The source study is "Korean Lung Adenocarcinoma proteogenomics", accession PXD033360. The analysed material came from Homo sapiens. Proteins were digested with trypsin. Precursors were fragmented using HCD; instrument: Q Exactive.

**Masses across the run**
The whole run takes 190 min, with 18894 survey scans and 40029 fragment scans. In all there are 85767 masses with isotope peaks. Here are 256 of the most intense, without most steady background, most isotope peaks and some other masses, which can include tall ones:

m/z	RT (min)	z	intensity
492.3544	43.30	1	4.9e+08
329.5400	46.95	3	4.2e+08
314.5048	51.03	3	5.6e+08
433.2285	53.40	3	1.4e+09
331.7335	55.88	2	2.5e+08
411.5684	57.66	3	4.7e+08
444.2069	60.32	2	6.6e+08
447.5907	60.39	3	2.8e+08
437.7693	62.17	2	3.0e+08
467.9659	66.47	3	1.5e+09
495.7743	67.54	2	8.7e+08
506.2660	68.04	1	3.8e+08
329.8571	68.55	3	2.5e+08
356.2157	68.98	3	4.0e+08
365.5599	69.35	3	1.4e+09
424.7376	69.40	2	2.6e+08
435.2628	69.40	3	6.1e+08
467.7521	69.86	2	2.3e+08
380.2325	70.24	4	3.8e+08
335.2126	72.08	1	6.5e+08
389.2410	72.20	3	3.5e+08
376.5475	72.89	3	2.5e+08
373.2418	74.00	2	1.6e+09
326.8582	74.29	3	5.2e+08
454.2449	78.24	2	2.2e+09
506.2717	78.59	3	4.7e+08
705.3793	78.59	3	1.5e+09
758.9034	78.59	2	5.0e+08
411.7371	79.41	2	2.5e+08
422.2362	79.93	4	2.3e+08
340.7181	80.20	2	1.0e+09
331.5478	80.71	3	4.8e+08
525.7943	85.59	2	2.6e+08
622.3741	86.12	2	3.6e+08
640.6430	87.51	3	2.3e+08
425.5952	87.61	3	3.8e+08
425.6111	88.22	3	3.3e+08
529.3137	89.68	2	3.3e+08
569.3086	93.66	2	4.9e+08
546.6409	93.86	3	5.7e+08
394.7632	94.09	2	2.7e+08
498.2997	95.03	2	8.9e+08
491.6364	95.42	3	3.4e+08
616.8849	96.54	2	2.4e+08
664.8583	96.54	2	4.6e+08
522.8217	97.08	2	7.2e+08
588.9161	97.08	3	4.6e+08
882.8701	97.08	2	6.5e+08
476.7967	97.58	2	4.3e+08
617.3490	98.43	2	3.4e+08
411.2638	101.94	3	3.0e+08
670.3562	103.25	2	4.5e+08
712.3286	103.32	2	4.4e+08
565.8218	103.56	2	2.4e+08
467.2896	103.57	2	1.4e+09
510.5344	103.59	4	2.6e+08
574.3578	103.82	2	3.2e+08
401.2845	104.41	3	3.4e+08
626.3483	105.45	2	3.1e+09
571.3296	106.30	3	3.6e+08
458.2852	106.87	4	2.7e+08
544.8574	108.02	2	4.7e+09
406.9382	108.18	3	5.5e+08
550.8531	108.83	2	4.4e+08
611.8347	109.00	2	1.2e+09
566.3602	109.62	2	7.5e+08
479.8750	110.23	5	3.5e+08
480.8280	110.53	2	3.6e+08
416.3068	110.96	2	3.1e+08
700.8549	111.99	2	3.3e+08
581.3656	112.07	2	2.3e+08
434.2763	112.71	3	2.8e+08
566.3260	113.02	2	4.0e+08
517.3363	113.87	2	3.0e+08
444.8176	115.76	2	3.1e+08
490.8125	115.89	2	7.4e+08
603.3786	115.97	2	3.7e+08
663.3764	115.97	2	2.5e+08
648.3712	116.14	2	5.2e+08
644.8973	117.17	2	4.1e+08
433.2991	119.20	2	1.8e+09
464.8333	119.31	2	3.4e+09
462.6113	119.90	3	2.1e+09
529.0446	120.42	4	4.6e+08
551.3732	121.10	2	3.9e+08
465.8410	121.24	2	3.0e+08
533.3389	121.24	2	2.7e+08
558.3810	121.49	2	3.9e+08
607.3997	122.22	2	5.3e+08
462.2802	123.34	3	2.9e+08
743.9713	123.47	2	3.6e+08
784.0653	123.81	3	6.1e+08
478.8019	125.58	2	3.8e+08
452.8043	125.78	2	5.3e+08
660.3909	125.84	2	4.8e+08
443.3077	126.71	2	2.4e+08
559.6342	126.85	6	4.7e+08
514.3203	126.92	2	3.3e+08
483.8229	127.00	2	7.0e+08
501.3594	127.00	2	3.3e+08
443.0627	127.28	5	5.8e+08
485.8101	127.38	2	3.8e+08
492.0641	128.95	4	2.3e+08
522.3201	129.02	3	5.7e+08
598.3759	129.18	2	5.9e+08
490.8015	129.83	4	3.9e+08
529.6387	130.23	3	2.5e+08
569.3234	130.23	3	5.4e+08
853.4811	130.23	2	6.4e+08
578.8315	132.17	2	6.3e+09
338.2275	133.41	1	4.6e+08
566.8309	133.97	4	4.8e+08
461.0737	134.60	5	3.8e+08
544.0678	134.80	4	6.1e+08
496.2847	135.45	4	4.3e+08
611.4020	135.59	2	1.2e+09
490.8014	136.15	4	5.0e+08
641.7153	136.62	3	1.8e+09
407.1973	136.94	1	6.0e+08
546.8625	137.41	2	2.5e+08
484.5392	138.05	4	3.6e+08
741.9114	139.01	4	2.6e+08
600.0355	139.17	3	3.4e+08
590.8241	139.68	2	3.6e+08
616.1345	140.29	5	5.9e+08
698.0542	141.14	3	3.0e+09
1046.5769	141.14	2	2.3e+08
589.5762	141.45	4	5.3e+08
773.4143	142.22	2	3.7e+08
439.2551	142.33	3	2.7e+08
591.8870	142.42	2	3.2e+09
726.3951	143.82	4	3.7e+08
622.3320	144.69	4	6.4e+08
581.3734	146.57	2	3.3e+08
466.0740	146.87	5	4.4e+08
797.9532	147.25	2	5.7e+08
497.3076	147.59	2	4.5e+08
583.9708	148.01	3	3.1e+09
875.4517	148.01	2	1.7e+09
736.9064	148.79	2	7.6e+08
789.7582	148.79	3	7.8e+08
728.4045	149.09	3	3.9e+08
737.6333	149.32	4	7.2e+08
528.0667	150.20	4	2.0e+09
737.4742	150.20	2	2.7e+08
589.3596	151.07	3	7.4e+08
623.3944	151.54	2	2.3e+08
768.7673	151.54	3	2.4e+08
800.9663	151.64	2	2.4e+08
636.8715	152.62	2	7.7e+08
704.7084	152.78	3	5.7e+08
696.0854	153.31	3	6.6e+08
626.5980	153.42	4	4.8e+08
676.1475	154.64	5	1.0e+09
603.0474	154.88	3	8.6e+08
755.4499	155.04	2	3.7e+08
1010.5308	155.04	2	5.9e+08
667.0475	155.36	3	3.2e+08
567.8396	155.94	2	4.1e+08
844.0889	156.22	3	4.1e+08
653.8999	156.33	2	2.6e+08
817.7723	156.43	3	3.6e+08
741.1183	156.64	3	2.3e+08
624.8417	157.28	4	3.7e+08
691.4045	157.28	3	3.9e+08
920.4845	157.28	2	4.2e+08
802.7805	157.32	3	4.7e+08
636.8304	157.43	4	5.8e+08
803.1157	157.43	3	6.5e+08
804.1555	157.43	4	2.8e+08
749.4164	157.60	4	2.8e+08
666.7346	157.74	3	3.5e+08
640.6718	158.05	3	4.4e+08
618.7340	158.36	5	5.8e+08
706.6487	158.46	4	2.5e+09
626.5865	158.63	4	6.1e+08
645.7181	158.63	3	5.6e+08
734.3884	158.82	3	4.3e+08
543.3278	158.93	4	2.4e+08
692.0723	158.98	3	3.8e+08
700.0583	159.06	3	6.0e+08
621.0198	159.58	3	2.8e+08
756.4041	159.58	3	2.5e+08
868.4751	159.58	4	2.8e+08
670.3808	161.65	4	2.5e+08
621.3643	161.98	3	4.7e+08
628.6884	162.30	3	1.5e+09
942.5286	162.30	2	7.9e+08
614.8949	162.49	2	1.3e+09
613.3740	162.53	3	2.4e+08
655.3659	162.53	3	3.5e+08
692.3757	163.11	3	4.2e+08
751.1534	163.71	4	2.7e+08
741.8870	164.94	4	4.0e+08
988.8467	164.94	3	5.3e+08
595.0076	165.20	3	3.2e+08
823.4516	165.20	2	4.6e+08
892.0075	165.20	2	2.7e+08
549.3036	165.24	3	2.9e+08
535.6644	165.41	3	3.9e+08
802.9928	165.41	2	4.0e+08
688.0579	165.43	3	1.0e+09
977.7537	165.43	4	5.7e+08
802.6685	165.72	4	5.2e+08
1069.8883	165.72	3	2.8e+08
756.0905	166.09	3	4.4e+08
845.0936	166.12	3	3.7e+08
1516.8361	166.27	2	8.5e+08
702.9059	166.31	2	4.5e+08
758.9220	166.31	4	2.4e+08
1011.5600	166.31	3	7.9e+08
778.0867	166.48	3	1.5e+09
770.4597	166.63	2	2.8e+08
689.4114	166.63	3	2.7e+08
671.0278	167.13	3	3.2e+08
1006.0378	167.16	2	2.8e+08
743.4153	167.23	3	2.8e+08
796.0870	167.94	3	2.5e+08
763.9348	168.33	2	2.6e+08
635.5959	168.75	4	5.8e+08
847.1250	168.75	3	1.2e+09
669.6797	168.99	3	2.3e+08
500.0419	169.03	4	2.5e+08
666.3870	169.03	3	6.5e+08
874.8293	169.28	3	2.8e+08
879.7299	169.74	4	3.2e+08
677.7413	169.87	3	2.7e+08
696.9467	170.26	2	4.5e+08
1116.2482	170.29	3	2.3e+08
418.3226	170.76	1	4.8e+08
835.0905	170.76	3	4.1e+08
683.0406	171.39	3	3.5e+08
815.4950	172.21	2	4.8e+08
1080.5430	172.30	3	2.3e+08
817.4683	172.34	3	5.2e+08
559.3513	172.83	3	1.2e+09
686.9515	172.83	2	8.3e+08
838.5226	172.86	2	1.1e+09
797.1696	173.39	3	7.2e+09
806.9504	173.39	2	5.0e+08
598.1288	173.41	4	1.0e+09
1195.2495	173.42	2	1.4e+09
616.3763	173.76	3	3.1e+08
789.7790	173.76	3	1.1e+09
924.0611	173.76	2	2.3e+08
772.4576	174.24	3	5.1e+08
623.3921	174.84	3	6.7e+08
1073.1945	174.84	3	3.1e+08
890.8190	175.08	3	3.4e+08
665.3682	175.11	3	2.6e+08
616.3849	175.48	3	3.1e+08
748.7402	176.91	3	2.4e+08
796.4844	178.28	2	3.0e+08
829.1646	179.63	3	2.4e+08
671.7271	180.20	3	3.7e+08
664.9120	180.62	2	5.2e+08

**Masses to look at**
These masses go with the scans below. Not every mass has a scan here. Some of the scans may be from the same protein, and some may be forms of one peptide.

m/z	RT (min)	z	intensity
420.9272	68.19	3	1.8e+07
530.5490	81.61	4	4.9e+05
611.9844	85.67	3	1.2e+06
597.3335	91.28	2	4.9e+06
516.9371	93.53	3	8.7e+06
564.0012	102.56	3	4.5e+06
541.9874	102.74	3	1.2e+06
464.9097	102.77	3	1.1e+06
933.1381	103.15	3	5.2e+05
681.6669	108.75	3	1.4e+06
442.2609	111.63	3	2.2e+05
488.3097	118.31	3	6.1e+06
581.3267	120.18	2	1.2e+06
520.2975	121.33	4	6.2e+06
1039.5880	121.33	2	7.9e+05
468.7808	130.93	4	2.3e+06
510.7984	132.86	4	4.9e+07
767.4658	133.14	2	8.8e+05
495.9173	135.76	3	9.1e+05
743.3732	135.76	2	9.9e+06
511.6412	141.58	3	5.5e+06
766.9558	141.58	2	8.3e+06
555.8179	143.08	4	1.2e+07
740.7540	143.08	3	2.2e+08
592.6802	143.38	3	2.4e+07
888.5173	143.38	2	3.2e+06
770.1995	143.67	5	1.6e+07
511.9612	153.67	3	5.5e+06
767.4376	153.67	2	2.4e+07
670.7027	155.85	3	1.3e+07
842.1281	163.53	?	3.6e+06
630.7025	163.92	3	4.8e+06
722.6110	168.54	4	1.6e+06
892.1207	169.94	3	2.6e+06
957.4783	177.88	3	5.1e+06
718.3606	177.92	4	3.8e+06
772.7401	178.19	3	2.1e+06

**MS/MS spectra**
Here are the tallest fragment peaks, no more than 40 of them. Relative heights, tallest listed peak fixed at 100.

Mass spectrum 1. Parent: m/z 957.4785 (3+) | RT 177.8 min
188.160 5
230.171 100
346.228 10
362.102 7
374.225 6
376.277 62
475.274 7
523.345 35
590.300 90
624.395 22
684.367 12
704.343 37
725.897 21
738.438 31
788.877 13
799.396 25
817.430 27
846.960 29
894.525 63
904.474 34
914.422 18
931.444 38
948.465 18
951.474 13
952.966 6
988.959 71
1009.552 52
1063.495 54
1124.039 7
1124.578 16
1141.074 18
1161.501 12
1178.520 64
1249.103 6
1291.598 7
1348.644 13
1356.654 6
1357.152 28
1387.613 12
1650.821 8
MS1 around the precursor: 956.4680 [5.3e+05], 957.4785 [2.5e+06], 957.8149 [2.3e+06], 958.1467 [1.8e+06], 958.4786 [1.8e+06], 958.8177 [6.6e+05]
Rank 1: [TMT6plex]-GSTDNLMDDIERAVDDGVNTFK[TMT6plex] [confident, 99%]
Protein: T-complex protein 1 subunit theta (CCT8, P50990)
Explained peaks: 230.17 [tag ion], 346.23 [a2], 362.10 [MDD internal], 374.23 [b2], 376.28 [y1], 475.27 [b3], 523.35 [y2], 590.30 [b4], 624.40 [y3], 704.34 [b5], 725.90 [y11++], 738.44 [y4], 788.88 [b12++], 799.40 [y19+++], 817.43 [b6], 846.96 [y13++], 894.53 [y6], 904.47 [y14++], 931.44 [b15++], 948.47 [b7], 951.47 [precursor-H2O+++], 988.96 [b16++], 1009.55 [y7], 1063.50 [b8], 1124.58 [y8], 1141.07 [y18++], 1161.50 [b9-NH3], 1178.52 [b9], 1249.10 [y20++], 1291.60 [b10]

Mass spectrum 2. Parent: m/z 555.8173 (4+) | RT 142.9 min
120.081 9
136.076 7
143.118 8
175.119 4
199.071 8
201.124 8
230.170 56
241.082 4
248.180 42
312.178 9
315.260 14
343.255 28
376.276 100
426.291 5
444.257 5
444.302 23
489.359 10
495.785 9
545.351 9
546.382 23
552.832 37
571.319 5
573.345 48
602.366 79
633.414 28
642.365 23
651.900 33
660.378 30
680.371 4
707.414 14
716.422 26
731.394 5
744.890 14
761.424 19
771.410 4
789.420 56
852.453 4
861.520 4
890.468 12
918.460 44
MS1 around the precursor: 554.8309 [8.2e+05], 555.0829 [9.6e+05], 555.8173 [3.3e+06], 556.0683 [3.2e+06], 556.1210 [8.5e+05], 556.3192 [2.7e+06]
Rank 1: [TMT6plex]-ITESEEVVSREVSGIK[TMT6plex] [confident, 99%]
Protein: Prelamin-A/C (LMNA, P02545)
Explained peaks: 230.17 [tag ion], 315.26 [a1], 343.26 [b1], 376.28 [y1], 426.29 [b2-H2O], 444.30 [b2], 489.36 [y2], 545.35 [a3], 546.38 [y3], 552.83 [y8++], 573.35 [b3], 602.37 [y9++], 633.41 [y4], 642.37 [b4-H2O], 651.90 [y10++], 660.38 [b4], 680.37 [b10++], 707.41 [y11-H2O++], 716.42 [y11++], 744.89 [b11++], 761.42 [a5], 771.41 [b5-H2O], 789.42 [b5], 861.52 [y6], 890.47 [a6], 918.46 [b6]

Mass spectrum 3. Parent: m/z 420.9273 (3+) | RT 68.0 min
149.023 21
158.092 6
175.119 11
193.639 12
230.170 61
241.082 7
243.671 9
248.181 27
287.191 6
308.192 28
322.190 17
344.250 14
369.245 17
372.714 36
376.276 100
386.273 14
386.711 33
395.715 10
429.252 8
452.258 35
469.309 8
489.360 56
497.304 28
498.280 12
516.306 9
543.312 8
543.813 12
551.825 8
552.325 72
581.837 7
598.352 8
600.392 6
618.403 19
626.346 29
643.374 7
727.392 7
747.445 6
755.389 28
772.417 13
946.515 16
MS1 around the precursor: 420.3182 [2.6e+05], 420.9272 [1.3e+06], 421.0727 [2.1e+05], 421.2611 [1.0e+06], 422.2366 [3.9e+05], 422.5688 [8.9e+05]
Rank 1: [TMT6plex]-GREAELK[TMT6plex] [leaning, 70%]; or other [doubtful, 30%]
Protein: Centriole and centriolar satellite protein OFD1 (OFD1, O75665), if the peptide is right
Explained peaks: 230.17 [tag ion], 287.19 [b1], 322.19 [b4++], 376.28 [y1], 386.71 [b5++], 489.36 [y2], 600.39 [y3-H2O], 618.40 [y3], 626.35 [b4-NH3], 643.37 [b4], 755.39 [b5-NH3], 772.42 [b5]

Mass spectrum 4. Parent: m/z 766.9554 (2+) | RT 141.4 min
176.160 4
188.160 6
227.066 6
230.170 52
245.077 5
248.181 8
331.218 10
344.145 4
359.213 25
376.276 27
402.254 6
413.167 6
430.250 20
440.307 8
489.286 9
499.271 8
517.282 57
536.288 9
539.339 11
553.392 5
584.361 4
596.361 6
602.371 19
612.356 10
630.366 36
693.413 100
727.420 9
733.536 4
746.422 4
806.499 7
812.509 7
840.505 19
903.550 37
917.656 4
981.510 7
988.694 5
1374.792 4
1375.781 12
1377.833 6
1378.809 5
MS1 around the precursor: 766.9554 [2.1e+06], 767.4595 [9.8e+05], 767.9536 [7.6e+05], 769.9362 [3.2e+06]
Rank 1: [TMT6plex]-EASLPLPGYK[TMT6plex] [confident, 99%]
Protein: Plastin-1 (PLS1, Q14651)
Explained peaks: 230.17 [tag ion], 331.22 [a1], 359.21 [b1], 376.28 [y1], 402.25 [a2], 430.25 [b2], 489.29 [a3], 499.27 [b3-H2O], 517.28 [b3], 539.34 [y2], 596.36 [y3], 602.37 [a4], 612.36 [b4-H2O], 630.37 [b4], 693.41 [y4], 727.42 [b5], 806.50 [y5], 812.51 [a6], 840.51 [b6], 903.55 [y6]

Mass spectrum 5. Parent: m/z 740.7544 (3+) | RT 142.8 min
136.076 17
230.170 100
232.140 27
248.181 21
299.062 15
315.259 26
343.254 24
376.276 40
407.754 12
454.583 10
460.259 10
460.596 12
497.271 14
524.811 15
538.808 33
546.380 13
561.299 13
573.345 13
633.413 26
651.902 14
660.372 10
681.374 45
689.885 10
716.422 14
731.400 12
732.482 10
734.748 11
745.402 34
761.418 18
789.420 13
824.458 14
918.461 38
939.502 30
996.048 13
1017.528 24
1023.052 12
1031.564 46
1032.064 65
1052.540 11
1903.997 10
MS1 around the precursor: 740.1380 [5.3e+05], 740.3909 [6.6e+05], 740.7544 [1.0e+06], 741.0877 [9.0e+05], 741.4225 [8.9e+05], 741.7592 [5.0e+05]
The same neutral mass as scan 2, at another charge and at about the same time. The peaks in common include that scan's b4, b5, b6, y1, y3, y4, y10++ and y11++.
Rank 1: [TMT6plex]-ITESEEVVSREVSGIK[TMT6plex] [confident, 99%]
Protein: Prelamin-A/C (LMNA, P02545)
Explained peaks: 230.17 [tag ion], 315.26 [a1], 343.25 [b1], 376.28 [y1], 546.38 [y3], 573.35 [b3], 633.41 [y4], 651.90 [y10++], 660.37 [b4], 716.42 [y11++], 732.48 [y5], 734.75 [precursor-H2O+++], 789.42 [b5], 824.46 [y13++], 918.46 [b6], 939.50 [y15++], 1017.53 [b7]

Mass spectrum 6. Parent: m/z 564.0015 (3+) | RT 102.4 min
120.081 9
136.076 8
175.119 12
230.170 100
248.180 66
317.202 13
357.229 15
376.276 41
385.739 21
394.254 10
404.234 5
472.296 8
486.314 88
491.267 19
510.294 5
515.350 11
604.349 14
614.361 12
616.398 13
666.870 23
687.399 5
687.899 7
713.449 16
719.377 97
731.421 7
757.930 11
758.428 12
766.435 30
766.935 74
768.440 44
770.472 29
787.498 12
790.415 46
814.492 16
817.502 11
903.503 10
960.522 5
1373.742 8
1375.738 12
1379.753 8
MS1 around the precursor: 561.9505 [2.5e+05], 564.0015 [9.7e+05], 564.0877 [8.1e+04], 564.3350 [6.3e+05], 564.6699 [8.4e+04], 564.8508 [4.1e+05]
Rank 1: [TMT6plex]-SSSLDALGPTRK[TMT6plex] [confident, 99%]
Protein: Uncharacterized protein C1orf198 (C1orf198, Q9H425)
Explained peaks: 230.17 [tag ion], 317.20 [b1], 357.23 [y4-NH3++], 376.28 [y1], 385.74 [y5-NH3++], 394.25 [y5++], 404.23 [b2], 486.31 [y7++], 491.27 [b3], 515.35 [y2-NH3], 604.35 [b4], 616.40 [y3-NH3], 687.40 [y11++], 687.90 [y11++ isotope], 713.45 [y4-NH3], 719.38 [b5], 770.47 [y5-NH3], 787.50 [y5], 790.42 [b6], 903.50 [b7], 960.52 [b8]

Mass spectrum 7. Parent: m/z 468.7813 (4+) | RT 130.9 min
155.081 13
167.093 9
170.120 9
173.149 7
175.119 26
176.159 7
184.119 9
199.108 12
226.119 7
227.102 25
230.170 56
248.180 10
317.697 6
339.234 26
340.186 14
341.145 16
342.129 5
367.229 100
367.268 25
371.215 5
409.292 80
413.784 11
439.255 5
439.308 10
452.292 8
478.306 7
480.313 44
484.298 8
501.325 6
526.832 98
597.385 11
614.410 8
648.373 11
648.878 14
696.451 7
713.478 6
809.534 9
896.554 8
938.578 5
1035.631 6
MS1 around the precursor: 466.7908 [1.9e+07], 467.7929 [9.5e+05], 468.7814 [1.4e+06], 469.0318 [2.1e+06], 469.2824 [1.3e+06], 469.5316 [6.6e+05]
Rank 1: [TMT6plex]-HLPGADPELVLLGRR [confident, 99%]
Protein: Selenoprotein M (SELENOM, Q8WWX9)
Explained peaks: 155.08 [PG internal], 175.12 [y1], 184.12 [b1++], 199.11 [PE-CO internal], 226.12 [PGA internal], 227.10 [PE internal], 230.17 [tag ion], 317.70 [b4++], 339.23 [a1], 340.19 [PEL internal], 341.15 [PGAD internal], 342.13 [DPE internal], 367.23 [b1], 371.22 [y3-NH3], 413.78 [y7++], 439.26 [PELV internal], 478.31 [y8++], 480.31 [b2], 484.30 [y4-NH3], 501.33 [y4], 526.83 [y9++], 597.39 [y5-NH3], 614.41 [y5], 648.37 [y12++], 648.88 [y12++ isotope], 696.45 [y6-NH3], 713.48 [y6], 809.53 [y7-NH3], 938.58 [y8-NH3], 1035.63 [y9-NH3]

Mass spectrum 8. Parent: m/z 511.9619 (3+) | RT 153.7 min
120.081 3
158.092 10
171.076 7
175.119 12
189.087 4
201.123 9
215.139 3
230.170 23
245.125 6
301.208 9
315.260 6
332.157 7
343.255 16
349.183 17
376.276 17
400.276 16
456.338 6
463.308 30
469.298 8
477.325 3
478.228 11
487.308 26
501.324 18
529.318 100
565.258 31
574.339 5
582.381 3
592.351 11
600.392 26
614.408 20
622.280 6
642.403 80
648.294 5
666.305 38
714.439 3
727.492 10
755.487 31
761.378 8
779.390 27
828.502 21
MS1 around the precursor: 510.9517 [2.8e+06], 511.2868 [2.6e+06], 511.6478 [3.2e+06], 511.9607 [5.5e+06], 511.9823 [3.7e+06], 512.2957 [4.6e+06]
Rank 1: [TMT6plex]-LGELILTSESSR [confident, 99%]
Protein: Large ribosomal subunit protein mL62 (MRPL58, Q14197)
Explained peaks: 158.09 [y1-NH3], 171.08 [TS-H2O internal], 175.12 [y1], 189.09 [TS internal], 215.14 [LT internal], 230.17 [tag ion], 245.13 [y2-NH3], 315.26 [a1], 332.16 [y3-NH3], 343.26 [b1], 349.18 [y3], 400.28 [b2], 478.23 [y4], 501.32 [a3], 529.32 [b3], 565.26 [y5], 614.41 [a4], 642.40 [b4], 648.29 [y6-H2O], 666.31 [y6], 727.49 [a5], 755.49 [b5], 761.38 [y7-H2O], 779.39 [y7]

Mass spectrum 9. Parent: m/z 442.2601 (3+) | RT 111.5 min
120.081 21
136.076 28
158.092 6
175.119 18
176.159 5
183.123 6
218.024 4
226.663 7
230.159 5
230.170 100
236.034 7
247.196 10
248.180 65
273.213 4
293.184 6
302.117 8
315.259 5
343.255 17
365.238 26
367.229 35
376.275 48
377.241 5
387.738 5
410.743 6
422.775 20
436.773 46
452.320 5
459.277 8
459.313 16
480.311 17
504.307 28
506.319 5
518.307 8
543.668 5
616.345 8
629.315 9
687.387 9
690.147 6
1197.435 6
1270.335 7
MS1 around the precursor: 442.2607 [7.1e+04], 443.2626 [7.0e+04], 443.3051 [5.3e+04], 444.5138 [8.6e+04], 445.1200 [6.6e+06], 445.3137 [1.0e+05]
Rank 1: unidentified

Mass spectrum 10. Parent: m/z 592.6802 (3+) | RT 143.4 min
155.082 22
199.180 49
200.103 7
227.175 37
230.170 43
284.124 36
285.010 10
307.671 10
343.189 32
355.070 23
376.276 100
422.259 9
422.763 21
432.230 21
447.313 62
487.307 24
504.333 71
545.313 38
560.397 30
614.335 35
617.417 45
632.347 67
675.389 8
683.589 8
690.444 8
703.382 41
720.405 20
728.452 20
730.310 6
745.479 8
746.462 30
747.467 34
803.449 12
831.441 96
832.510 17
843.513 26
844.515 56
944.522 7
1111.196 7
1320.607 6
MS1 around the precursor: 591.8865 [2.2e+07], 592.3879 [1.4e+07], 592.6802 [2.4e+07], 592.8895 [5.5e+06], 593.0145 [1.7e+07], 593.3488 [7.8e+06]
Rank 1: [TMT6plex]-DSLSAQLSQLQK[TMT6plex] [confident, 99%]
Protein: Prelamin-A/C (LMNA, P02545)
Explained peaks: 200.10 [AQ internal], 230.17 [tag ion], 376.28 [y1], 432.23 [b2], 487.31 [y2-NH3], 504.33 [y2], 545.31 [b3], 614.34 [b4-H2O], 617.42 [y3], 632.35 [b4], 675.39 [a5], 703.38 [b5], 728.45 [y4-NH3], 745.48 [y4], 803.45 [a6], 831.44 [b6], 832.51 [y5], 944.52 [b7]

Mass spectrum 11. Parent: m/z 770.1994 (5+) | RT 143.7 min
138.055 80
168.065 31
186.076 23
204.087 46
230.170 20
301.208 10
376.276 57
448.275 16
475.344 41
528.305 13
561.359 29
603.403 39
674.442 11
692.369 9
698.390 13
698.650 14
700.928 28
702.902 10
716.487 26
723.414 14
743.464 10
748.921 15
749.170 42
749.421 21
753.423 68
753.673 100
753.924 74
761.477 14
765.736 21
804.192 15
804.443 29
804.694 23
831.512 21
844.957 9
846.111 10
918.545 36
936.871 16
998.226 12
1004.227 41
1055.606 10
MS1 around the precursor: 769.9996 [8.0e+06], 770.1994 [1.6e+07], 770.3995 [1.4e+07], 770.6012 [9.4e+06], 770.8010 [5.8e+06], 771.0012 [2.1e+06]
Rank 1: [TMT6plex]-AFLLSLAALRDNHTHSDIQVK[TMT6plex], glycosylated (about 1038 Da of glycan, composition uncertain), taking the precursor as the M+1 isotope peak [fairly confident, 90%]
Protein: 5'-3' exonuclease PLD3 (PLD3, Q8IV08)
Explained peaks: 138.06 [ox HexNAc fragment], 168.07 [ox HexNAc-2H2O], 186.08 [ox HexNAc-H2O], 204.09 [ox HexNAc], 230.17 [tag ion], 301.21 [b1], 376.28 [y1], 448.28 [b2], 475.34 [y2], 528.31 [y7++], 561.36 [b3], 603.40 [y3], 674.44 [b4], 700.93 [b11++], 716.49 [y4], 743.46 [b5-H2O], 753.42 [Y1++++], 753.67 [Y1++++ isotope], 753.92 [Y1++++ 2nd isotope], 761.48 [b5], 804.19 [Y2++++], 804.44 [Y2++++ isotope], 804.69 [Y2++++ 2nd isotope], 831.51 [y5], 918.55 [y6], 1004.23 [Y1+++], 1055.61 [y7]

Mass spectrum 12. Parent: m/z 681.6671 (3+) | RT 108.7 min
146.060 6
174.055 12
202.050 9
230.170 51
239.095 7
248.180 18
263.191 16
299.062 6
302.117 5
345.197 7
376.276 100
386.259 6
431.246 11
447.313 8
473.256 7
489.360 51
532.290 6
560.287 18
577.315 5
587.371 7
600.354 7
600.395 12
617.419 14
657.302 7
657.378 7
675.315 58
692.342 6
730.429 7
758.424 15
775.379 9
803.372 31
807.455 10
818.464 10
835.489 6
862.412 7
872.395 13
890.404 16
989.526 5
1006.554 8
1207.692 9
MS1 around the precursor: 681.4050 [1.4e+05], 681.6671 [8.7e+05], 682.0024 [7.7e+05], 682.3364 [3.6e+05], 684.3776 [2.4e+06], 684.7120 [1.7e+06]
Rank 1: [TMT6plex]-SNEDQSM[Oxidation]GNW[Dioxidation]QIK[TMT6plex] [fairly confident, 90%]
Protein: Prelamin-A/C (LMNA, P02545)
Explained peaks: 230.17 [tag ion], 376.28 [y1], 431.25 [b2], 489.36 [y2], 532.29 [a3], 560.29 [b3], 600.40 [y3-NH3], 617.42 [y3], 657.30 [b4-H2O], 675.32 [b4], 775.38 [a5], 803.37 [b5], 818.46 [y4-NH3], 835.49 [y4], 862.41 [a6], 872.40 [b6-H2O], 890.40 [b6], 989.53 [y6-NH3], 1006.55 [y6]

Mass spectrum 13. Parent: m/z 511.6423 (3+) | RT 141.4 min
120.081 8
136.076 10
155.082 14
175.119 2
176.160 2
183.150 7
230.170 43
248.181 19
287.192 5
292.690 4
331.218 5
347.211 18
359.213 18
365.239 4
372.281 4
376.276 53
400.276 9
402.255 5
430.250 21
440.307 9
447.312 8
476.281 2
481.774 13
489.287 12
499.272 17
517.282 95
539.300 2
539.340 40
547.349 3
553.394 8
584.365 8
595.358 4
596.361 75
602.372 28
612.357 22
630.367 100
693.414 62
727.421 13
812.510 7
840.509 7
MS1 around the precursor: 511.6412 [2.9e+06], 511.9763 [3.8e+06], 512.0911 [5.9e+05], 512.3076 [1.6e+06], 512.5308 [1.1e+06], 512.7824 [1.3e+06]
The same neutral mass as scan 4, in a different charge state and at about the same time. Shared peaks include scan 4's b3, b4, b5, b6, y1, y2, y3 and y4.
Rank 1: [TMT6plex]-EASLPLPGYK[TMT6plex] [confident, 99%]
Protein: Plastin-1 (PLS1, Q14651)
Explained peaks: 136.08 [imm(Y)], 155.08 [PG internal], 230.17 [tag ion], 331.22 [a1], 347.21 [y4++], 359.21 [b1], 376.28 [y1], 402.26 [a2], 430.25 [b2], 489.29 [a3], 499.27 [b3-H2O], 517.28 [b3], 539.34 [y2], 596.36 [y3], 602.37 [a4], 612.36 [b4-H2O], 630.37 [b4], 693.41 [y4], 727.42 [b5], 812.51 [a6], 840.51 [b6]

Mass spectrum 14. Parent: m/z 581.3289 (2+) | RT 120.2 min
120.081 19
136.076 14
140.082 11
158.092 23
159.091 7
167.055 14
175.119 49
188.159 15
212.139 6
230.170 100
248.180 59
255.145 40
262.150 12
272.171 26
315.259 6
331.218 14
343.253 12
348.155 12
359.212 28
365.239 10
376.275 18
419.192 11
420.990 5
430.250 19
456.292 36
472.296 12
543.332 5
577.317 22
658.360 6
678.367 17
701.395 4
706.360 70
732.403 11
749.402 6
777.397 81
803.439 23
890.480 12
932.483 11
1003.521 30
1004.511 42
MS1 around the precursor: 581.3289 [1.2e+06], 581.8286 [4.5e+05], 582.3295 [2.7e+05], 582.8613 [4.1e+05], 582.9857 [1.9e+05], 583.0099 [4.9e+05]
Rank 1: [TMT6plex]-EAFEAIPR [confident, 99%]
Protein: T-complex protein 1 subunit theta (CCT8, P50990)
Explained peaks: 120.08 [imm(F)], 158.09 [y1-NH3], 175.12 [y1], 230.17 [tag ion], 255.15 [y2-NH3], 272.17 [y2], 331.22 [a1], 348.16 [AFE internal], 359.21 [b1], 419.19 [AFEA internal], 430.25 [b2], 456.29 [y4], 577.32 [b3], 678.37 [a4], 706.36 [b4], 732.40 [y6], 749.40 [a5], 777.40 [b5], 803.44 [y7], 890.48 [b6]

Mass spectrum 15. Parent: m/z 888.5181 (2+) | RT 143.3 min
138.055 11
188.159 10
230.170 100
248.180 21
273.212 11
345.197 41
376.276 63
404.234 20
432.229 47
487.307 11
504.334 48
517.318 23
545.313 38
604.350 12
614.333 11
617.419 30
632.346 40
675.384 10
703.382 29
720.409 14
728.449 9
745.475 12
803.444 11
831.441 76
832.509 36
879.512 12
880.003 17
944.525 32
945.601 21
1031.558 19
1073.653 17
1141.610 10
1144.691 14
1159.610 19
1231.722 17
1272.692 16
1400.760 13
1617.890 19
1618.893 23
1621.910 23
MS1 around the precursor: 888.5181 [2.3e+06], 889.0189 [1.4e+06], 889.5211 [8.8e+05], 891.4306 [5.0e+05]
The same neutral mass as scan 10, at another charge and at about the same time. Shared peaks include scan 10's b5, b6, b7, y1, y2, y3, y4 and y5.
Rank 1: [TMT6plex]-DSLSAQLSQLQK[TMT6plex] [confident, 99%]
Protein: Prelamin-A/C (LMNA, P02545)
Explained peaks: 230.17 [tag ion], 345.20 [b1], 376.28 [y1], 404.23 [a2], 432.23 [b2], 487.31 [y2-NH3], 504.33 [y2], 517.32 [a3], 545.31 [b3], 604.35 [a4], 614.33 [b4-H2O], 617.42 [y3], 632.35 [b4], 675.38 [a5], 703.38 [b5], 728.45 [y4-NH3], 745.48 [y4], 803.44 [a6], 831.44 [b6], 832.51 [y5], 879.51 [precursor-H2O++], 880.00 [precursor-NH3++], 944.53 [b7], 945.60 [y6], 1031.56 [b8], 1073.65 [y7], 1141.61 [b9-H2O], 1144.69 [y8], 1159.61 [b9], 1231.72 [y9], 1272.69 [b10], 1400.76 [b11]

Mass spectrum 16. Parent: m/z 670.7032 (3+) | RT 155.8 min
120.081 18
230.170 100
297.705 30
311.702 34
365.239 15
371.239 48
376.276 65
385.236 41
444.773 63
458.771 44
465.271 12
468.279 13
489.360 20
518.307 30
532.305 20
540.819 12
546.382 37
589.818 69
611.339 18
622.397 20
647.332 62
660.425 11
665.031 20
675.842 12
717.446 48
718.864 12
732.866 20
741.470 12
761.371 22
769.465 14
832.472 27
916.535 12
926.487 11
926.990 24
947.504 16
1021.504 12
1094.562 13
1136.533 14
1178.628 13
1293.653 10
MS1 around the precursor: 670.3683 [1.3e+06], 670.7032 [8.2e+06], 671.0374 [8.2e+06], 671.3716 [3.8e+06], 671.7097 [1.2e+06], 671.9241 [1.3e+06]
Rank 1: TK[TMT6plex]YFFFDDGNGLK[TMT6plex] [fairly confident, 90%]
Protein: Signal peptidase complex subunit 3 (SPCS3, P61009)
Explained peaks: 120.08 [imm(F)], 230.17 [tag ion], 376.28 [y1], 385.24 [b4++], 458.77 [b5++], 489.36 [y2], 532.31 [b6++], 546.38 [y3], 589.82 [b7++], 647.33 [b8++], 660.43 [y4], 665.03 [precursor-NH3+++], 675.84 [b9++], 717.45 [y5], 732.87 [b10++], 761.37 [b11++], 769.47 [b4], 832.47 [y6], 916.54 [b5], 947.50 [y7], 1094.56 [y8], 1178.63 [b7], 1293.65 [b8]

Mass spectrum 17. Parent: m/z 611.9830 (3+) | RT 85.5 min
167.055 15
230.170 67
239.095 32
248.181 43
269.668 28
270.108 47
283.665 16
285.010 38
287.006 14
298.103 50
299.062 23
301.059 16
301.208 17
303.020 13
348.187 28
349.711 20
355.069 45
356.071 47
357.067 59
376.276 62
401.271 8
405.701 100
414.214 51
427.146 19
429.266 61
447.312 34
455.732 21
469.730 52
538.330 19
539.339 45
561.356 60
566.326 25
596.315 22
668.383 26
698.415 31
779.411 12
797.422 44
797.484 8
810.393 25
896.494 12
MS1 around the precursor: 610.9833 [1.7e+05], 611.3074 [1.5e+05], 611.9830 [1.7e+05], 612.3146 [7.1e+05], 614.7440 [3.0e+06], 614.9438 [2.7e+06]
Rank 1: [TMT6plex]-AQHEDQVEQ[Deamidated]YK[TMT6plex] [confident, 99%]
Protein: Prelamin-A/C (LMNA, P02545)
Explained peaks: 230.17 [tag ion], 283.67 [b3++], 301.21 [b1], 348.19 [b4++], 376.28 [y1], 401.27 [a2], 405.70 [b5++], 429.27 [b2], 469.73 [b6++], 538.33 [a3], 539.34 [y2], 566.33 [b3], 668.38 [y3], 779.41 [y4-H2O], 797.42 [y4], 810.39 [b5], 896.49 [y5]

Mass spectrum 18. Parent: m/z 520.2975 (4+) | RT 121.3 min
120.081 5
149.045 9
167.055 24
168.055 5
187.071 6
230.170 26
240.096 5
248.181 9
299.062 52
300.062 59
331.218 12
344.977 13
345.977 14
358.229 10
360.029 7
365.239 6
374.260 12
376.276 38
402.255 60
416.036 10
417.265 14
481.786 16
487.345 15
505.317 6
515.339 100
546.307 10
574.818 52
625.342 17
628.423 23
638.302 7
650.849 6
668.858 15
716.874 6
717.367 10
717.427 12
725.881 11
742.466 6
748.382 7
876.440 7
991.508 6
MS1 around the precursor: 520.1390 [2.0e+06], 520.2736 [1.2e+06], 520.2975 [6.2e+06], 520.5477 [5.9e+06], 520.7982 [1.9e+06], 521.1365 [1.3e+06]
Rank 1: [TMT6plex]-TALINSTGEEVAMRK[TMT6plex] [confident, 99%]
Protein: Prelamin-A/C (LMNA, P02545)
Explained peaks: 187.07 [GE internal], 230.17 [tag ion], 331.22 [b1], 374.26 [a2], 376.28 [y1], 402.26 [b2], 417.27 [y5++], 481.79 [y6++], 487.35 [a3], 515.34 [b3], 546.31 [y7++], 574.82 [y8++], 625.34 [y9++], 628.42 [b4], 668.86 [y10++], 716.87 [y11-H2O++], 717.37 [y11-NH3++], 717.43 [y4-NH3], 725.88 [y11++], 742.47 [b5]

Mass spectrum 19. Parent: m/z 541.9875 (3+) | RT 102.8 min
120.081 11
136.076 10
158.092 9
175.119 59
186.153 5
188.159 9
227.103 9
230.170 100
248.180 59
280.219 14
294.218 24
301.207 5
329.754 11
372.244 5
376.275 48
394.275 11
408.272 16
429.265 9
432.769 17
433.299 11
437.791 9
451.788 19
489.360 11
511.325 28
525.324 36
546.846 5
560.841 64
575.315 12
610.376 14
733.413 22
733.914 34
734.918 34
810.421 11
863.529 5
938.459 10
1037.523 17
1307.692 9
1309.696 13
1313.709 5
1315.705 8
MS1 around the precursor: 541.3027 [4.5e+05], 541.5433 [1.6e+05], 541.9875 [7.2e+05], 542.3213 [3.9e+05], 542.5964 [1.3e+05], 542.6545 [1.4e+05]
Rank 1: [TMT6plex]-K[TMT6plex]VESFAVTER [confident, 99%]
Protein: Centrosomal protein of 135 kDa (CEP135, Q66GS9)
Explained peaks: 120.08 [imm(F)], 158.09 [y1-NH3], 175.12 [y1], 230.17 [tag ion], 294.22 [b1++], 408.27 [b3++], 451.79 [b4++], 525.32 [b5++], 560.84 [b6++], 575.32 [y5], 610.38 [b7++], 938.46 [y8], 1037.52 [y9]

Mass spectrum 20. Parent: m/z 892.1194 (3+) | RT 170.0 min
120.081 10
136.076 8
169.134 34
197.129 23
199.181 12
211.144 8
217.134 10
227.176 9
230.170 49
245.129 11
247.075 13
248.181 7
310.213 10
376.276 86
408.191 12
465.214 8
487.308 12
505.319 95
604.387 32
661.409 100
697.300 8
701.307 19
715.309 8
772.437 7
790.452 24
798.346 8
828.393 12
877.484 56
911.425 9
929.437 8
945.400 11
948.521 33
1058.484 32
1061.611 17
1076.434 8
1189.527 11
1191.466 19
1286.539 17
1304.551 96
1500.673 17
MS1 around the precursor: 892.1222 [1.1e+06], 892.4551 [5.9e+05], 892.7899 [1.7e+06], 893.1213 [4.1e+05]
Rank 1: IPFYGSYTEMDPVIIASEGVEK[TMT6plex] [confident, 98%]
Protein: Signal recognition particle subunit SRP54 (SRP54, P61011)
Explained peaks: 120.08 [imm(F)], 136.08 [imm(Y)], 169.13 [PV-CO internal], 197.13 [PV internal], 199.18 [II-CO internal], 211.14 [b2], 217.13 [PF-CO internal], 227.18 [II internal], 230.17 [tag ion], 245.13 [PF internal], 247.08 [MD internal], 310.21 [PVI internal], 376.28 [y1], 408.19 [PFY internal], 465.21 [PFYG internal], 487.31 [y2-H2O], 505.32 [y2], 604.39 [y3], 661.41 [y4], 715.31 [PFYGSY internal], 772.44 [y5-H2O], 790.45 [y5], 828.39 [b7], 877.48 [y6], 911.43 [b8-H2O], 929.44 [b8], 948.52 [y7], 1058.48 [b9], 1061.61 [y8], 1189.53 [b10], 1286.54 [b11-H2O], 1304.55 [b11], 1500.67 [b13]

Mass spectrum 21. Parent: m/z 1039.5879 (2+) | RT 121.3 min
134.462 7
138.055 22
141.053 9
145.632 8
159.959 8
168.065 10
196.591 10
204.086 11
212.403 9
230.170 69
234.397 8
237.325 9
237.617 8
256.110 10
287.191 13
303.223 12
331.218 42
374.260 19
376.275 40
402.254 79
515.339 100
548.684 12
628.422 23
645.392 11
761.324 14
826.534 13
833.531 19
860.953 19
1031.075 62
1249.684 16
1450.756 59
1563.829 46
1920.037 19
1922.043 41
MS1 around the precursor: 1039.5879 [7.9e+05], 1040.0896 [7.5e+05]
Same neutral mass as scan 18, in a different charge state and at about the same time. Recurring here: that scan's b1, b2, b3, b4 and y1.
Rank 1: [TMT6plex]-TALINSTGEEVAMRK[TMT6plex] [confident, 99%]
Protein: Prelamin-A/C (LMNA, P02545)
Explained peaks: 230.17 [tag ion], 303.22 [a1], 331.22 [b1], 374.26 [a2], 376.28 [y1], 402.25 [b2], 515.34 [b3], 628.42 [b4], 833.53 [y5], 1031.08 [precursor-NH3++], 1249.68 [y9], 1450.76 [y11], 1563.83 [y12]

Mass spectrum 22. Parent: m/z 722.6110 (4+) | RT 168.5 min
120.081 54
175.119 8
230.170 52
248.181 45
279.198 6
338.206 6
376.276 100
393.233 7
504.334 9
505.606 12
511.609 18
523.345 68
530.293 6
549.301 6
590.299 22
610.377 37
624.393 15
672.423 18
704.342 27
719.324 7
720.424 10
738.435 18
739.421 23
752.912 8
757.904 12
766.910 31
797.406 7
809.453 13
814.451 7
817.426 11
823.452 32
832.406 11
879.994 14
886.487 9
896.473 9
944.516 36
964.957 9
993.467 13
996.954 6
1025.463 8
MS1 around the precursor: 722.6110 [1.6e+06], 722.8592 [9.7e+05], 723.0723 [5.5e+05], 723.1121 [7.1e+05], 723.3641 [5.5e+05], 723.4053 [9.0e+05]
Rank 1: [TMT6plex]-GSTDNLM[Oxidation]DDIERAVDDGVNTFK[TMT6plex] picked at isotope +1 [fairly confident, 90%]
Protein: T-complex protein 1 subunit theta (CCT8, P50990)
Explained peaks: 120.08 [imm(F)], 230.17 [tag ion], 376.28 [y1], 523.35 [y2], 590.30 [b4], 624.39 [y3], 704.34 [b5], 720.42 [y4-H2O], 738.44 [y4], 817.43 [b6], 996.95 [b16++], 1025.46 [b17++]

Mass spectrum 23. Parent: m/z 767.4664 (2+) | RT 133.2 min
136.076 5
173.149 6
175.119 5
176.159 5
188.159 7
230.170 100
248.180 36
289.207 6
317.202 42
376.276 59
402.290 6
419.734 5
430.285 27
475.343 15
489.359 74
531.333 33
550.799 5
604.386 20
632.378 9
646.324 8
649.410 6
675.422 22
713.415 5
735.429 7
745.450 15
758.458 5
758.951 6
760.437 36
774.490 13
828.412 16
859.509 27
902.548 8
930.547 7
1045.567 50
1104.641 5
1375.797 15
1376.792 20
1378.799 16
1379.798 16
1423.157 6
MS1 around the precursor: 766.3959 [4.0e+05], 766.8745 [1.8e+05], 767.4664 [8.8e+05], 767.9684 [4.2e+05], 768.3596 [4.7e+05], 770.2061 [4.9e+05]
Rank 1: [TMT6plex]-SLTTQVADLK[TMT6plex] [confident, 99%]
Protein: Centriole and centriolar satellite protein OFD1 (OFD1, O75665)
Explained peaks: 230.17 [tag ion], 289.21 [a1], 317.20 [b1], 376.28 [y1], 402.29 [a2], 430.29 [b2], 489.36 [y2], 531.33 [b3], 604.39 [y3], 632.38 [b4], 675.42 [y4], 758.46 [precursor-H2O++], 758.95 [precursor-NH3++], 760.44 [b5], 774.49 [y5], 859.51 [b6], 902.55 [y6], 930.55 [b7], 1045.57 [b8], 1104.64 [y8]

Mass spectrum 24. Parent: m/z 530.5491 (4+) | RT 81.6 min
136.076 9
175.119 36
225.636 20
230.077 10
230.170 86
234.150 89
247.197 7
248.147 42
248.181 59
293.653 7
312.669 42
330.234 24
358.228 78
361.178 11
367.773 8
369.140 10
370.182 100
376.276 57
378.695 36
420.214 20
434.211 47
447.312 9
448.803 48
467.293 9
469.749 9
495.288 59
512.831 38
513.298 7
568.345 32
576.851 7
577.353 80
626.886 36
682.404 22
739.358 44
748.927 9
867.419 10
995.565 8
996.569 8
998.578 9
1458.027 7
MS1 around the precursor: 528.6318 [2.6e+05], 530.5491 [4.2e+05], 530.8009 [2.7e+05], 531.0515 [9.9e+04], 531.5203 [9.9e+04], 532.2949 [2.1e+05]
Rank 1: [TMT6plex]-QHEDQVEQYK[TMT6plex]K[TMT6plex] [confident, 99%]
Protein: Prelamin-A/C (LMNA, P02545)
Explained peaks: 136.08 [imm(Y)], 230.17 [tag ion], 248.15 [b2++], 312.67 [b3++], 330.23 [a1], 358.23 [b1], 361.18 [b4-H2O++], 370.18 [b4++], 376.28 [y1], 434.21 [b5++], 448.80 [y3++], 467.29 [a2], 495.29 [b2], 512.83 [y4++], 568.35 [y5-H2O++], 577.35 [y5++], 626.89 [y6++], 682.40 [y7-NH3++], 739.36 [b4], 867.42 [b5]

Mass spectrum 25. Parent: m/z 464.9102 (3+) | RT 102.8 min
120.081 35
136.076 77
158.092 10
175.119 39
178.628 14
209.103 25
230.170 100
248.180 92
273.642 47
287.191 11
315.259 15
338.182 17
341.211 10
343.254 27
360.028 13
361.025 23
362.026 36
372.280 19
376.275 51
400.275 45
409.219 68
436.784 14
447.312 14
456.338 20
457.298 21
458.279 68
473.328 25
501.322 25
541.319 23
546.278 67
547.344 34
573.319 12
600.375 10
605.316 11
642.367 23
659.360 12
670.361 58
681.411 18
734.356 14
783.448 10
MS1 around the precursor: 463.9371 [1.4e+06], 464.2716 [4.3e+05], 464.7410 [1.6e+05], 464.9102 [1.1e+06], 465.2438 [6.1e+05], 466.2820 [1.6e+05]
Rank 1: [TMT6plex]-LDM[Oxidation]EIHAYR [confident, 99%]
Protein: Prelamin-A/C (LMNA, P02545)
Explained peaks: 136.08 [imm(Y)], 158.09 [y1-NH3], 175.12 [y1], 230.17 [tag ion], 273.64 [y4++], 315.26 [a1], 338.18 [y2], 343.25 [b1], 409.22 [y3], 458.28 [b2], 541.32 [b3-CH4SO], 546.28 [y4], 605.32 [b3], 659.36 [y5], 670.36 [b4-CH4SO], 734.36 [b4], 783.45 [b5-CH4SO]

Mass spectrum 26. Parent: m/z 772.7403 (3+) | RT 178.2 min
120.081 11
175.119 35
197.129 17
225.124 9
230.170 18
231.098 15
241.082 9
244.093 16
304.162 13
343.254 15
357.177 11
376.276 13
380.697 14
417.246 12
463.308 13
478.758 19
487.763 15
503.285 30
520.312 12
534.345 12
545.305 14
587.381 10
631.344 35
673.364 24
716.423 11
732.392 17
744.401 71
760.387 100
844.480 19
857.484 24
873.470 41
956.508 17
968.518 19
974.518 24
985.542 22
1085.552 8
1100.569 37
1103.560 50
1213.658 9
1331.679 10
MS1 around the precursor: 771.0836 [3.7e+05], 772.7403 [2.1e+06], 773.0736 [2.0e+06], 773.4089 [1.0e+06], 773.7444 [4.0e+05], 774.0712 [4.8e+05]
Rank 1: [TMT6plex]-LC[Carbamidomethyl]QELTEIDQLAQQLER [confident, 99%]
Protein: Centrosomal protein of 135 kDa (CEP135, Q66GS9)
Explained peaks: 175.12 [y1], 230.17 [tag ion], 231.10 [TE internal], 244.09 [DQ internal], 304.16 [y2], 343.25 [b1], 357.18 [IDQ internal], 417.25 [y3], 503.29 [b2], 545.31 [y4], 631.34 [b3], 673.36 [y5], 732.39 [a4], 744.40 [y6], 760.39 [b4], 857.48 [y7], 873.47 [b5], 956.51 [b6-H2O], 968.52 [y8-NH3], 974.52 [b6], 985.54 [y8], 1085.55 [b7-H2O], 1100.57 [y9], 1103.56 [b7], 1213.66 [y10], 1331.68 [b9]

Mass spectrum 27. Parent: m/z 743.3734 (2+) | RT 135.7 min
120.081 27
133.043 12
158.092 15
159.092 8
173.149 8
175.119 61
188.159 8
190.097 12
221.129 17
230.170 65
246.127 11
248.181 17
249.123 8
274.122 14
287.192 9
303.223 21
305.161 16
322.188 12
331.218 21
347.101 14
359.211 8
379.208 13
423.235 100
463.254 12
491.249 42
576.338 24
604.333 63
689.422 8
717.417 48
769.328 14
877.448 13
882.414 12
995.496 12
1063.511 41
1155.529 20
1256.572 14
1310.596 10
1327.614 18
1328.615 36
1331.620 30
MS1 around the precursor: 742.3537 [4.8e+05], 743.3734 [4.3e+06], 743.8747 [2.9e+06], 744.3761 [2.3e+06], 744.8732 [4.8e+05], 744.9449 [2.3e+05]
Rank 1: [TMT6plex]-TC[Carbamidomethyl]LIC[Carbamidomethyl]ADTFR [confident, 99%]
Protein: Signal recognition particle subunit SRP54 (SRP54, P61011)
Explained peaks: 120.08 [imm(F)], 133.04 [imm(C(cam))], 158.09 [y1-NH3], 175.12 [y1], 221.13 [TF-CO internal], 230.17 [tag ion], 246.13 [C[Carbamidomethyl]L-CO internal], 249.12 [TF internal], 274.12 [C[Carbamidomethyl]L internal], 303.22 [a1], 305.16 [y2-NH3], 322.19 [y2], 331.22 [b1], 347.10 [C[Carbamidomethyl]AD internal], 423.24 [y3], 463.25 [a2], 491.25 [b2], 576.34 [a3], 604.33 [b3], 689.42 [a4], 717.42 [b4], 769.33 [y6], 877.45 [b5], 882.41 [y7], 995.50 [y8], 1063.51 [b7], 1155.53 [y9]

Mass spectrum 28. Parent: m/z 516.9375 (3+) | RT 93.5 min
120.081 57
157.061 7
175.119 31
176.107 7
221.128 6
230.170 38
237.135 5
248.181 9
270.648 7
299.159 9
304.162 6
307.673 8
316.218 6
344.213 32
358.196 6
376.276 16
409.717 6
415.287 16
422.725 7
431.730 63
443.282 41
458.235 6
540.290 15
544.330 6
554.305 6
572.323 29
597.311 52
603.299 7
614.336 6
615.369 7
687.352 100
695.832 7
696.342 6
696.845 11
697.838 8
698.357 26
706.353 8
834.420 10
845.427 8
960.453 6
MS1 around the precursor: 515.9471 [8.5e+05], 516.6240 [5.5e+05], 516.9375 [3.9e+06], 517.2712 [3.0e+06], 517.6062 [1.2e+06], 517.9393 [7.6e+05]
Rank 1: [TMT6plex]-NVEDFTGPRER [confident, 99%]
Protein: Signal peptidase complex subunit 3 (SPCS3, P61009)
Explained peaks: 120.08 [imm(F)], 175.12 [y1], 230.17 [tag ion], 270.65 [y4-NH3++], 299.16 [y5-NH3++], 304.16 [y2], 307.67 [y5++], 316.22 [a1], 344.21 [b1], 358.20 [y6++], 415.29 [a2], 422.73 [y7-H2O++], 431.73 [y7++], 443.28 [b2], 540.29 [y4-NH3], 544.33 [a3], 572.32 [b3], 597.31 [y5-NH3], 603.30 [y10++], 614.34 [y5], 687.35 [b4], 698.36 [y6-NH3], 834.42 [b5], 845.43 [y7-NH3], 960.45 [y8-NH3]

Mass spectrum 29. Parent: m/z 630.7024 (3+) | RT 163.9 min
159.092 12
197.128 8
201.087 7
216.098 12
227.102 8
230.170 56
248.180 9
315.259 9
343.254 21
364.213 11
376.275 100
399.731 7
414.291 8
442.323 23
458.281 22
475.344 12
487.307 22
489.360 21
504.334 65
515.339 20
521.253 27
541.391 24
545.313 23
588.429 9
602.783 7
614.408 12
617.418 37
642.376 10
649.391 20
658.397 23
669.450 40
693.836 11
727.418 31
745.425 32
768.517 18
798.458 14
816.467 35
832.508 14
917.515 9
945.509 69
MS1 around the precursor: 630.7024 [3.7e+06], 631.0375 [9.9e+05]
Relative to scan 15, this peptide measures about 114.06 Da heavier. Recurring here: scan 15's y1, y2, y3 and y5. Shifted by that mass: scan 15's b6 to 945.51 (b7 here).
Rank 1: [TMT6plex]-IDSLSAQ[Deamidated]LSQLQK[TMT6plex] [confident, 99%]
Protein: Prelamin-A/C (LMNA, P02545)
Explained peaks: 201.09 [AQ[Deamidated] internal], 216.10 [SQ internal], 230.17 [tag ion], 315.26 [a1], 343.25 [b1], 376.28 [y1], 458.28 [b2], 487.31 [y2-NH3], 504.33 [y2], 545.31 [b3], 617.42 [y3], 658.40 [b4], 727.42 [b5-H2O], 745.43 [b5], 798.46 [b6-H2O], 816.47 [b6], 832.51 [y5], 917.52 [a7], 945.51 [b7]

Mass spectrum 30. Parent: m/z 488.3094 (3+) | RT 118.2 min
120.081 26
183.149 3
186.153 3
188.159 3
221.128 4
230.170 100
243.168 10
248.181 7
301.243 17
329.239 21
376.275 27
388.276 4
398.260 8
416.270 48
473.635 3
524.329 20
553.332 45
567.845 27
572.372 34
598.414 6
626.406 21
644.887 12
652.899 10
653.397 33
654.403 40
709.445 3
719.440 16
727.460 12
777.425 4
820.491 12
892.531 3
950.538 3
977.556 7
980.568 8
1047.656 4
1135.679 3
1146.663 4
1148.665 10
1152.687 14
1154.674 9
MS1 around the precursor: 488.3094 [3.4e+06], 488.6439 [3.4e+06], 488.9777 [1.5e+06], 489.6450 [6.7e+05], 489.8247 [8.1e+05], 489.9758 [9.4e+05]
Rank 1: [TMT6plex]-VSPLTFGRK[TMT6plex] [fairly confident, 85%]; or other [doubtful, 15%]
Protein: Caveolae-associated protein 2 (CAVIN2, O95810)
Explained peaks: 120.08 [imm(F)], 230.17 [tag ion], 301.24 [a1], 329.24 [b1], 376.28 [y1], 388.28 [a2], 398.26 [b2-H2O], 416.27 [b2], 524.33 [y7++], 567.85 [y8++], 572.37 [y3-NH3], 598.41 [a4], 626.41 [b4], 709.45 [b5-H2O], 719.44 [y4-NH3], 727.46 [b5], 820.49 [y5-NH3], 1047.66 [y7]

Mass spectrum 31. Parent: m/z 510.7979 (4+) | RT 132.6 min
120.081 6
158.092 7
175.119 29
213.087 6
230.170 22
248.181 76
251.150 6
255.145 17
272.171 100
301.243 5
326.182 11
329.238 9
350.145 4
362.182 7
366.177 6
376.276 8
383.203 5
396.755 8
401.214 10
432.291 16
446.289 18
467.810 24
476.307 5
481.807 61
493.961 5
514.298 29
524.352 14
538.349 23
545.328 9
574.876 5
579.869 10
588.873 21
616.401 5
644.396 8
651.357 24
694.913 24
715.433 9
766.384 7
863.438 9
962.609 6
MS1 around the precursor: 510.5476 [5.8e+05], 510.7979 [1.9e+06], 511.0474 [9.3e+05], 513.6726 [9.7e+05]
Rank 1: none found

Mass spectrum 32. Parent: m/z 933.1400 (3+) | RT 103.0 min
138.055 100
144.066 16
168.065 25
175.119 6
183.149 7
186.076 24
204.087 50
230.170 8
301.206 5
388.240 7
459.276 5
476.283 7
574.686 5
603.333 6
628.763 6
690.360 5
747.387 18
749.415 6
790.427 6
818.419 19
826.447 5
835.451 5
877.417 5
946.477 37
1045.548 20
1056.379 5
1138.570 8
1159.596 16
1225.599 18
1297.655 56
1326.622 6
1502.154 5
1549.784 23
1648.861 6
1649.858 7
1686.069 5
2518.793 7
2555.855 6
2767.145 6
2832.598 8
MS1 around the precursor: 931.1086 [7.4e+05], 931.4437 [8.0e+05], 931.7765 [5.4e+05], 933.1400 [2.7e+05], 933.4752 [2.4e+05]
Rank 1: [TMT6plex]-ASASGSGAQVGGPISSGSSASSVTVTR + O-linked sugar of composition HexNAc1 (+203.079 Da) (site open) [fairly confident, 90%]
Protein: Prelamin-A/C (LMNA, P02545)
Explained peaks: 138.06 [ox HexNAc fragment], 144.07 [ox HexNAc fragment], 168.07 [ox HexNAc-2H2O], 175.12 [y1], 186.08 [ox HexNAc-H2O], 204.09 [ox HexNAc], 230.17 [tag ion], 301.21 [b1], 388.24 [b2], 459.28 [b3], 476.28 [y4], 603.33 [b5], 690.36 [b6], 747.39 [b7], 749.42 [y7], 790.43 [a8], 818.42 [b8], 946.48 [b9], 1045.55 [b10], 1138.57 [y12], 1159.60 [b12], 1225.60 [y13], 1297.66 [Y0++], 1549.78 [y17], 1648.86 [y18], 1649.86 [y18 isotope]

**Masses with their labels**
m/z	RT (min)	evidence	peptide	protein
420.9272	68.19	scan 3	[TMT6plex]-GREAELK[TMT6plex] (uncertain)	OFD1, if the peptide is right
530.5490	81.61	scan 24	[TMT6plex]-QHEDQVEQYK[TMT6plex]K[TMT6plex]	LMNA
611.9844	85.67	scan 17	[TMT6plex]-AQHEDQVEQ[Deamidated]YK[TMT6plex]	LMNA
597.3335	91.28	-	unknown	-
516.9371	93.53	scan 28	[TMT6plex]-NVEDFTGPRER	SPCS3
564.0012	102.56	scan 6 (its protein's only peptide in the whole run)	[TMT6plex]-SSSLDALGPTRK[TMT6plex]	C1orf198 (rests on one peptide)
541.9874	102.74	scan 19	[TMT6plex]-K[TMT6plex]VESFAVTER	CEP135
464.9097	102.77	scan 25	[TMT6plex]-LDM[Oxidation]EIHAYR	LMNA
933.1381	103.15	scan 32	[TMT6plex]-ASASGSGAQVGGPISSGSSASSVTVTR with O-linked sugar of composition HexNAc1 (+203.079 Da); the site is not settled	LMNA
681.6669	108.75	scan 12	[TMT6plex]-SNEDQSM[Oxidation]GNW[Dioxidation]QIK[TMT6plex]	LMNA
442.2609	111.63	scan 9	unknown	-
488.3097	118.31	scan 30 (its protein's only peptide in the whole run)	[TMT6plex]-VSPLTFGRK[TMT6plex]	CAVIN2 (rests on one peptide)
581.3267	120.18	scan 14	[TMT6plex]-EAFEAIPR	CCT8
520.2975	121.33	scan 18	[TMT6plex]-TALINSTGEEVAMRK[TMT6plex]	LMNA
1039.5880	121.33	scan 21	[TMT6plex]-TALINSTGEEVAMRK[TMT6plex]	LMNA
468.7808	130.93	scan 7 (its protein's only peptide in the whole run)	[TMT6plex]-HLPGADPELVLLGRR	SELENOM (rests on one peptide)
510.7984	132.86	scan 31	unknown	-
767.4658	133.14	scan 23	[TMT6plex]-SLTTQVADLK[TMT6plex]	OFD1
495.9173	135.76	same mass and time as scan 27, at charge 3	[TMT6plex]-TC[Carbamidomethyl]LIC[Carbamidomethyl]ADTFR	SRP54
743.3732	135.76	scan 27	[TMT6plex]-TC[Carbamidomethyl]LIC[Carbamidomethyl]ADTFR	SRP54
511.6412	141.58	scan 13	[TMT6plex]-EASLPLPGYK[TMT6plex]	PLS1
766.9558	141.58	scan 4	[TMT6plex]-EASLPLPGYK[TMT6plex]	PLS1
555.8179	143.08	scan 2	[TMT6plex]-ITESEEVVSREVSGIK[TMT6plex]	LMNA
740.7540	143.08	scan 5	[TMT6plex]-ITESEEVVSREVSGIK[TMT6plex]	LMNA
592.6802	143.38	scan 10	[TMT6plex]-DSLSAQLSQLQK[TMT6plex]	LMNA
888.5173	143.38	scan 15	[TMT6plex]-DSLSAQLSQLQK[TMT6plex]	LMNA
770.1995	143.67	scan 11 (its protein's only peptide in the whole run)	[TMT6plex]-AFLLSLAALRDNHTHSDIQVK[TMT6plex] with an N-glycan of about 1038 Da, composition not settled, taking the precursor as the M+1 isotope peak	PLD3 (rests on one peptide)
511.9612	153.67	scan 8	[TMT6plex]-LGELILTSESSR	MRPL58
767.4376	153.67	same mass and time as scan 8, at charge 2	[TMT6plex]-LGELILTSESSR	MRPL58
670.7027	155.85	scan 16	TK[TMT6plex]YFFFDDGNGLK[TMT6plex]	SPCS3
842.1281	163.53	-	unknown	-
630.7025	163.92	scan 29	[TMT6plex]-IDSLSAQ[Deamidated]LSQLQK[TMT6plex]	LMNA
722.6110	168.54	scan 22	[TMT6plex]-GSTDNLM[Oxidation]DDIERAVDDGVNTFK[TMT6plex] picked at isotope +1	CCT8
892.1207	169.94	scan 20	IPFYGSYTEMDPVIIASEGVEK[TMT6plex]	SRP54
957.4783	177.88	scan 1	[TMT6plex]-GSTDNLMDDIERAVDDGVNTFK[TMT6plex]	CCT8
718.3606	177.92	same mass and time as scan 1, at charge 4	[TMT6plex]-GSTDNLMDDIERAVDDGVNTFK[TMT6plex]	CCT8
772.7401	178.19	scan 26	[TMT6plex]-LC[Carbamidomethyl]QELTEIDQLAQQLER	CEP135

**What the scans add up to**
- Scans 1, 14 and 22: 2 peptides of T-complex protein 1 subunit theta (CCT8, P50990). These scans cover residues 379-400 and 443-450 of its 548 residues.
- Scans 2, 5, 10, 12, 15, 17, 18, 21, 24, 25, 29 and 32: 9 peptides of Prelamin-A/C (LMNA, P02545). These scans cover residues 63-78, 250-261, 299-311, 369-377, 458-470, 528-542 and 598-624 of its 664 residues.
- Scans 16 and 28: 2 peptides of Signal peptidase complex subunit 3 (SPCS3, P61009). These scans cover residues 50-60 and 125-137 of its 180 residues.
- Scans 19 and 26: 2 peptides of Centrosomal protein of 135 kDa (CEP135, Q66GS9). These scans cover residues 315-331 and 409-418 of its 1140 residues.
- Scans 20 and 27: 2 peptides of Signal recognition particle subunit SRP54 (SRP54, P61011). These scans cover residues 132-141 and 157-178 of its 504 residues.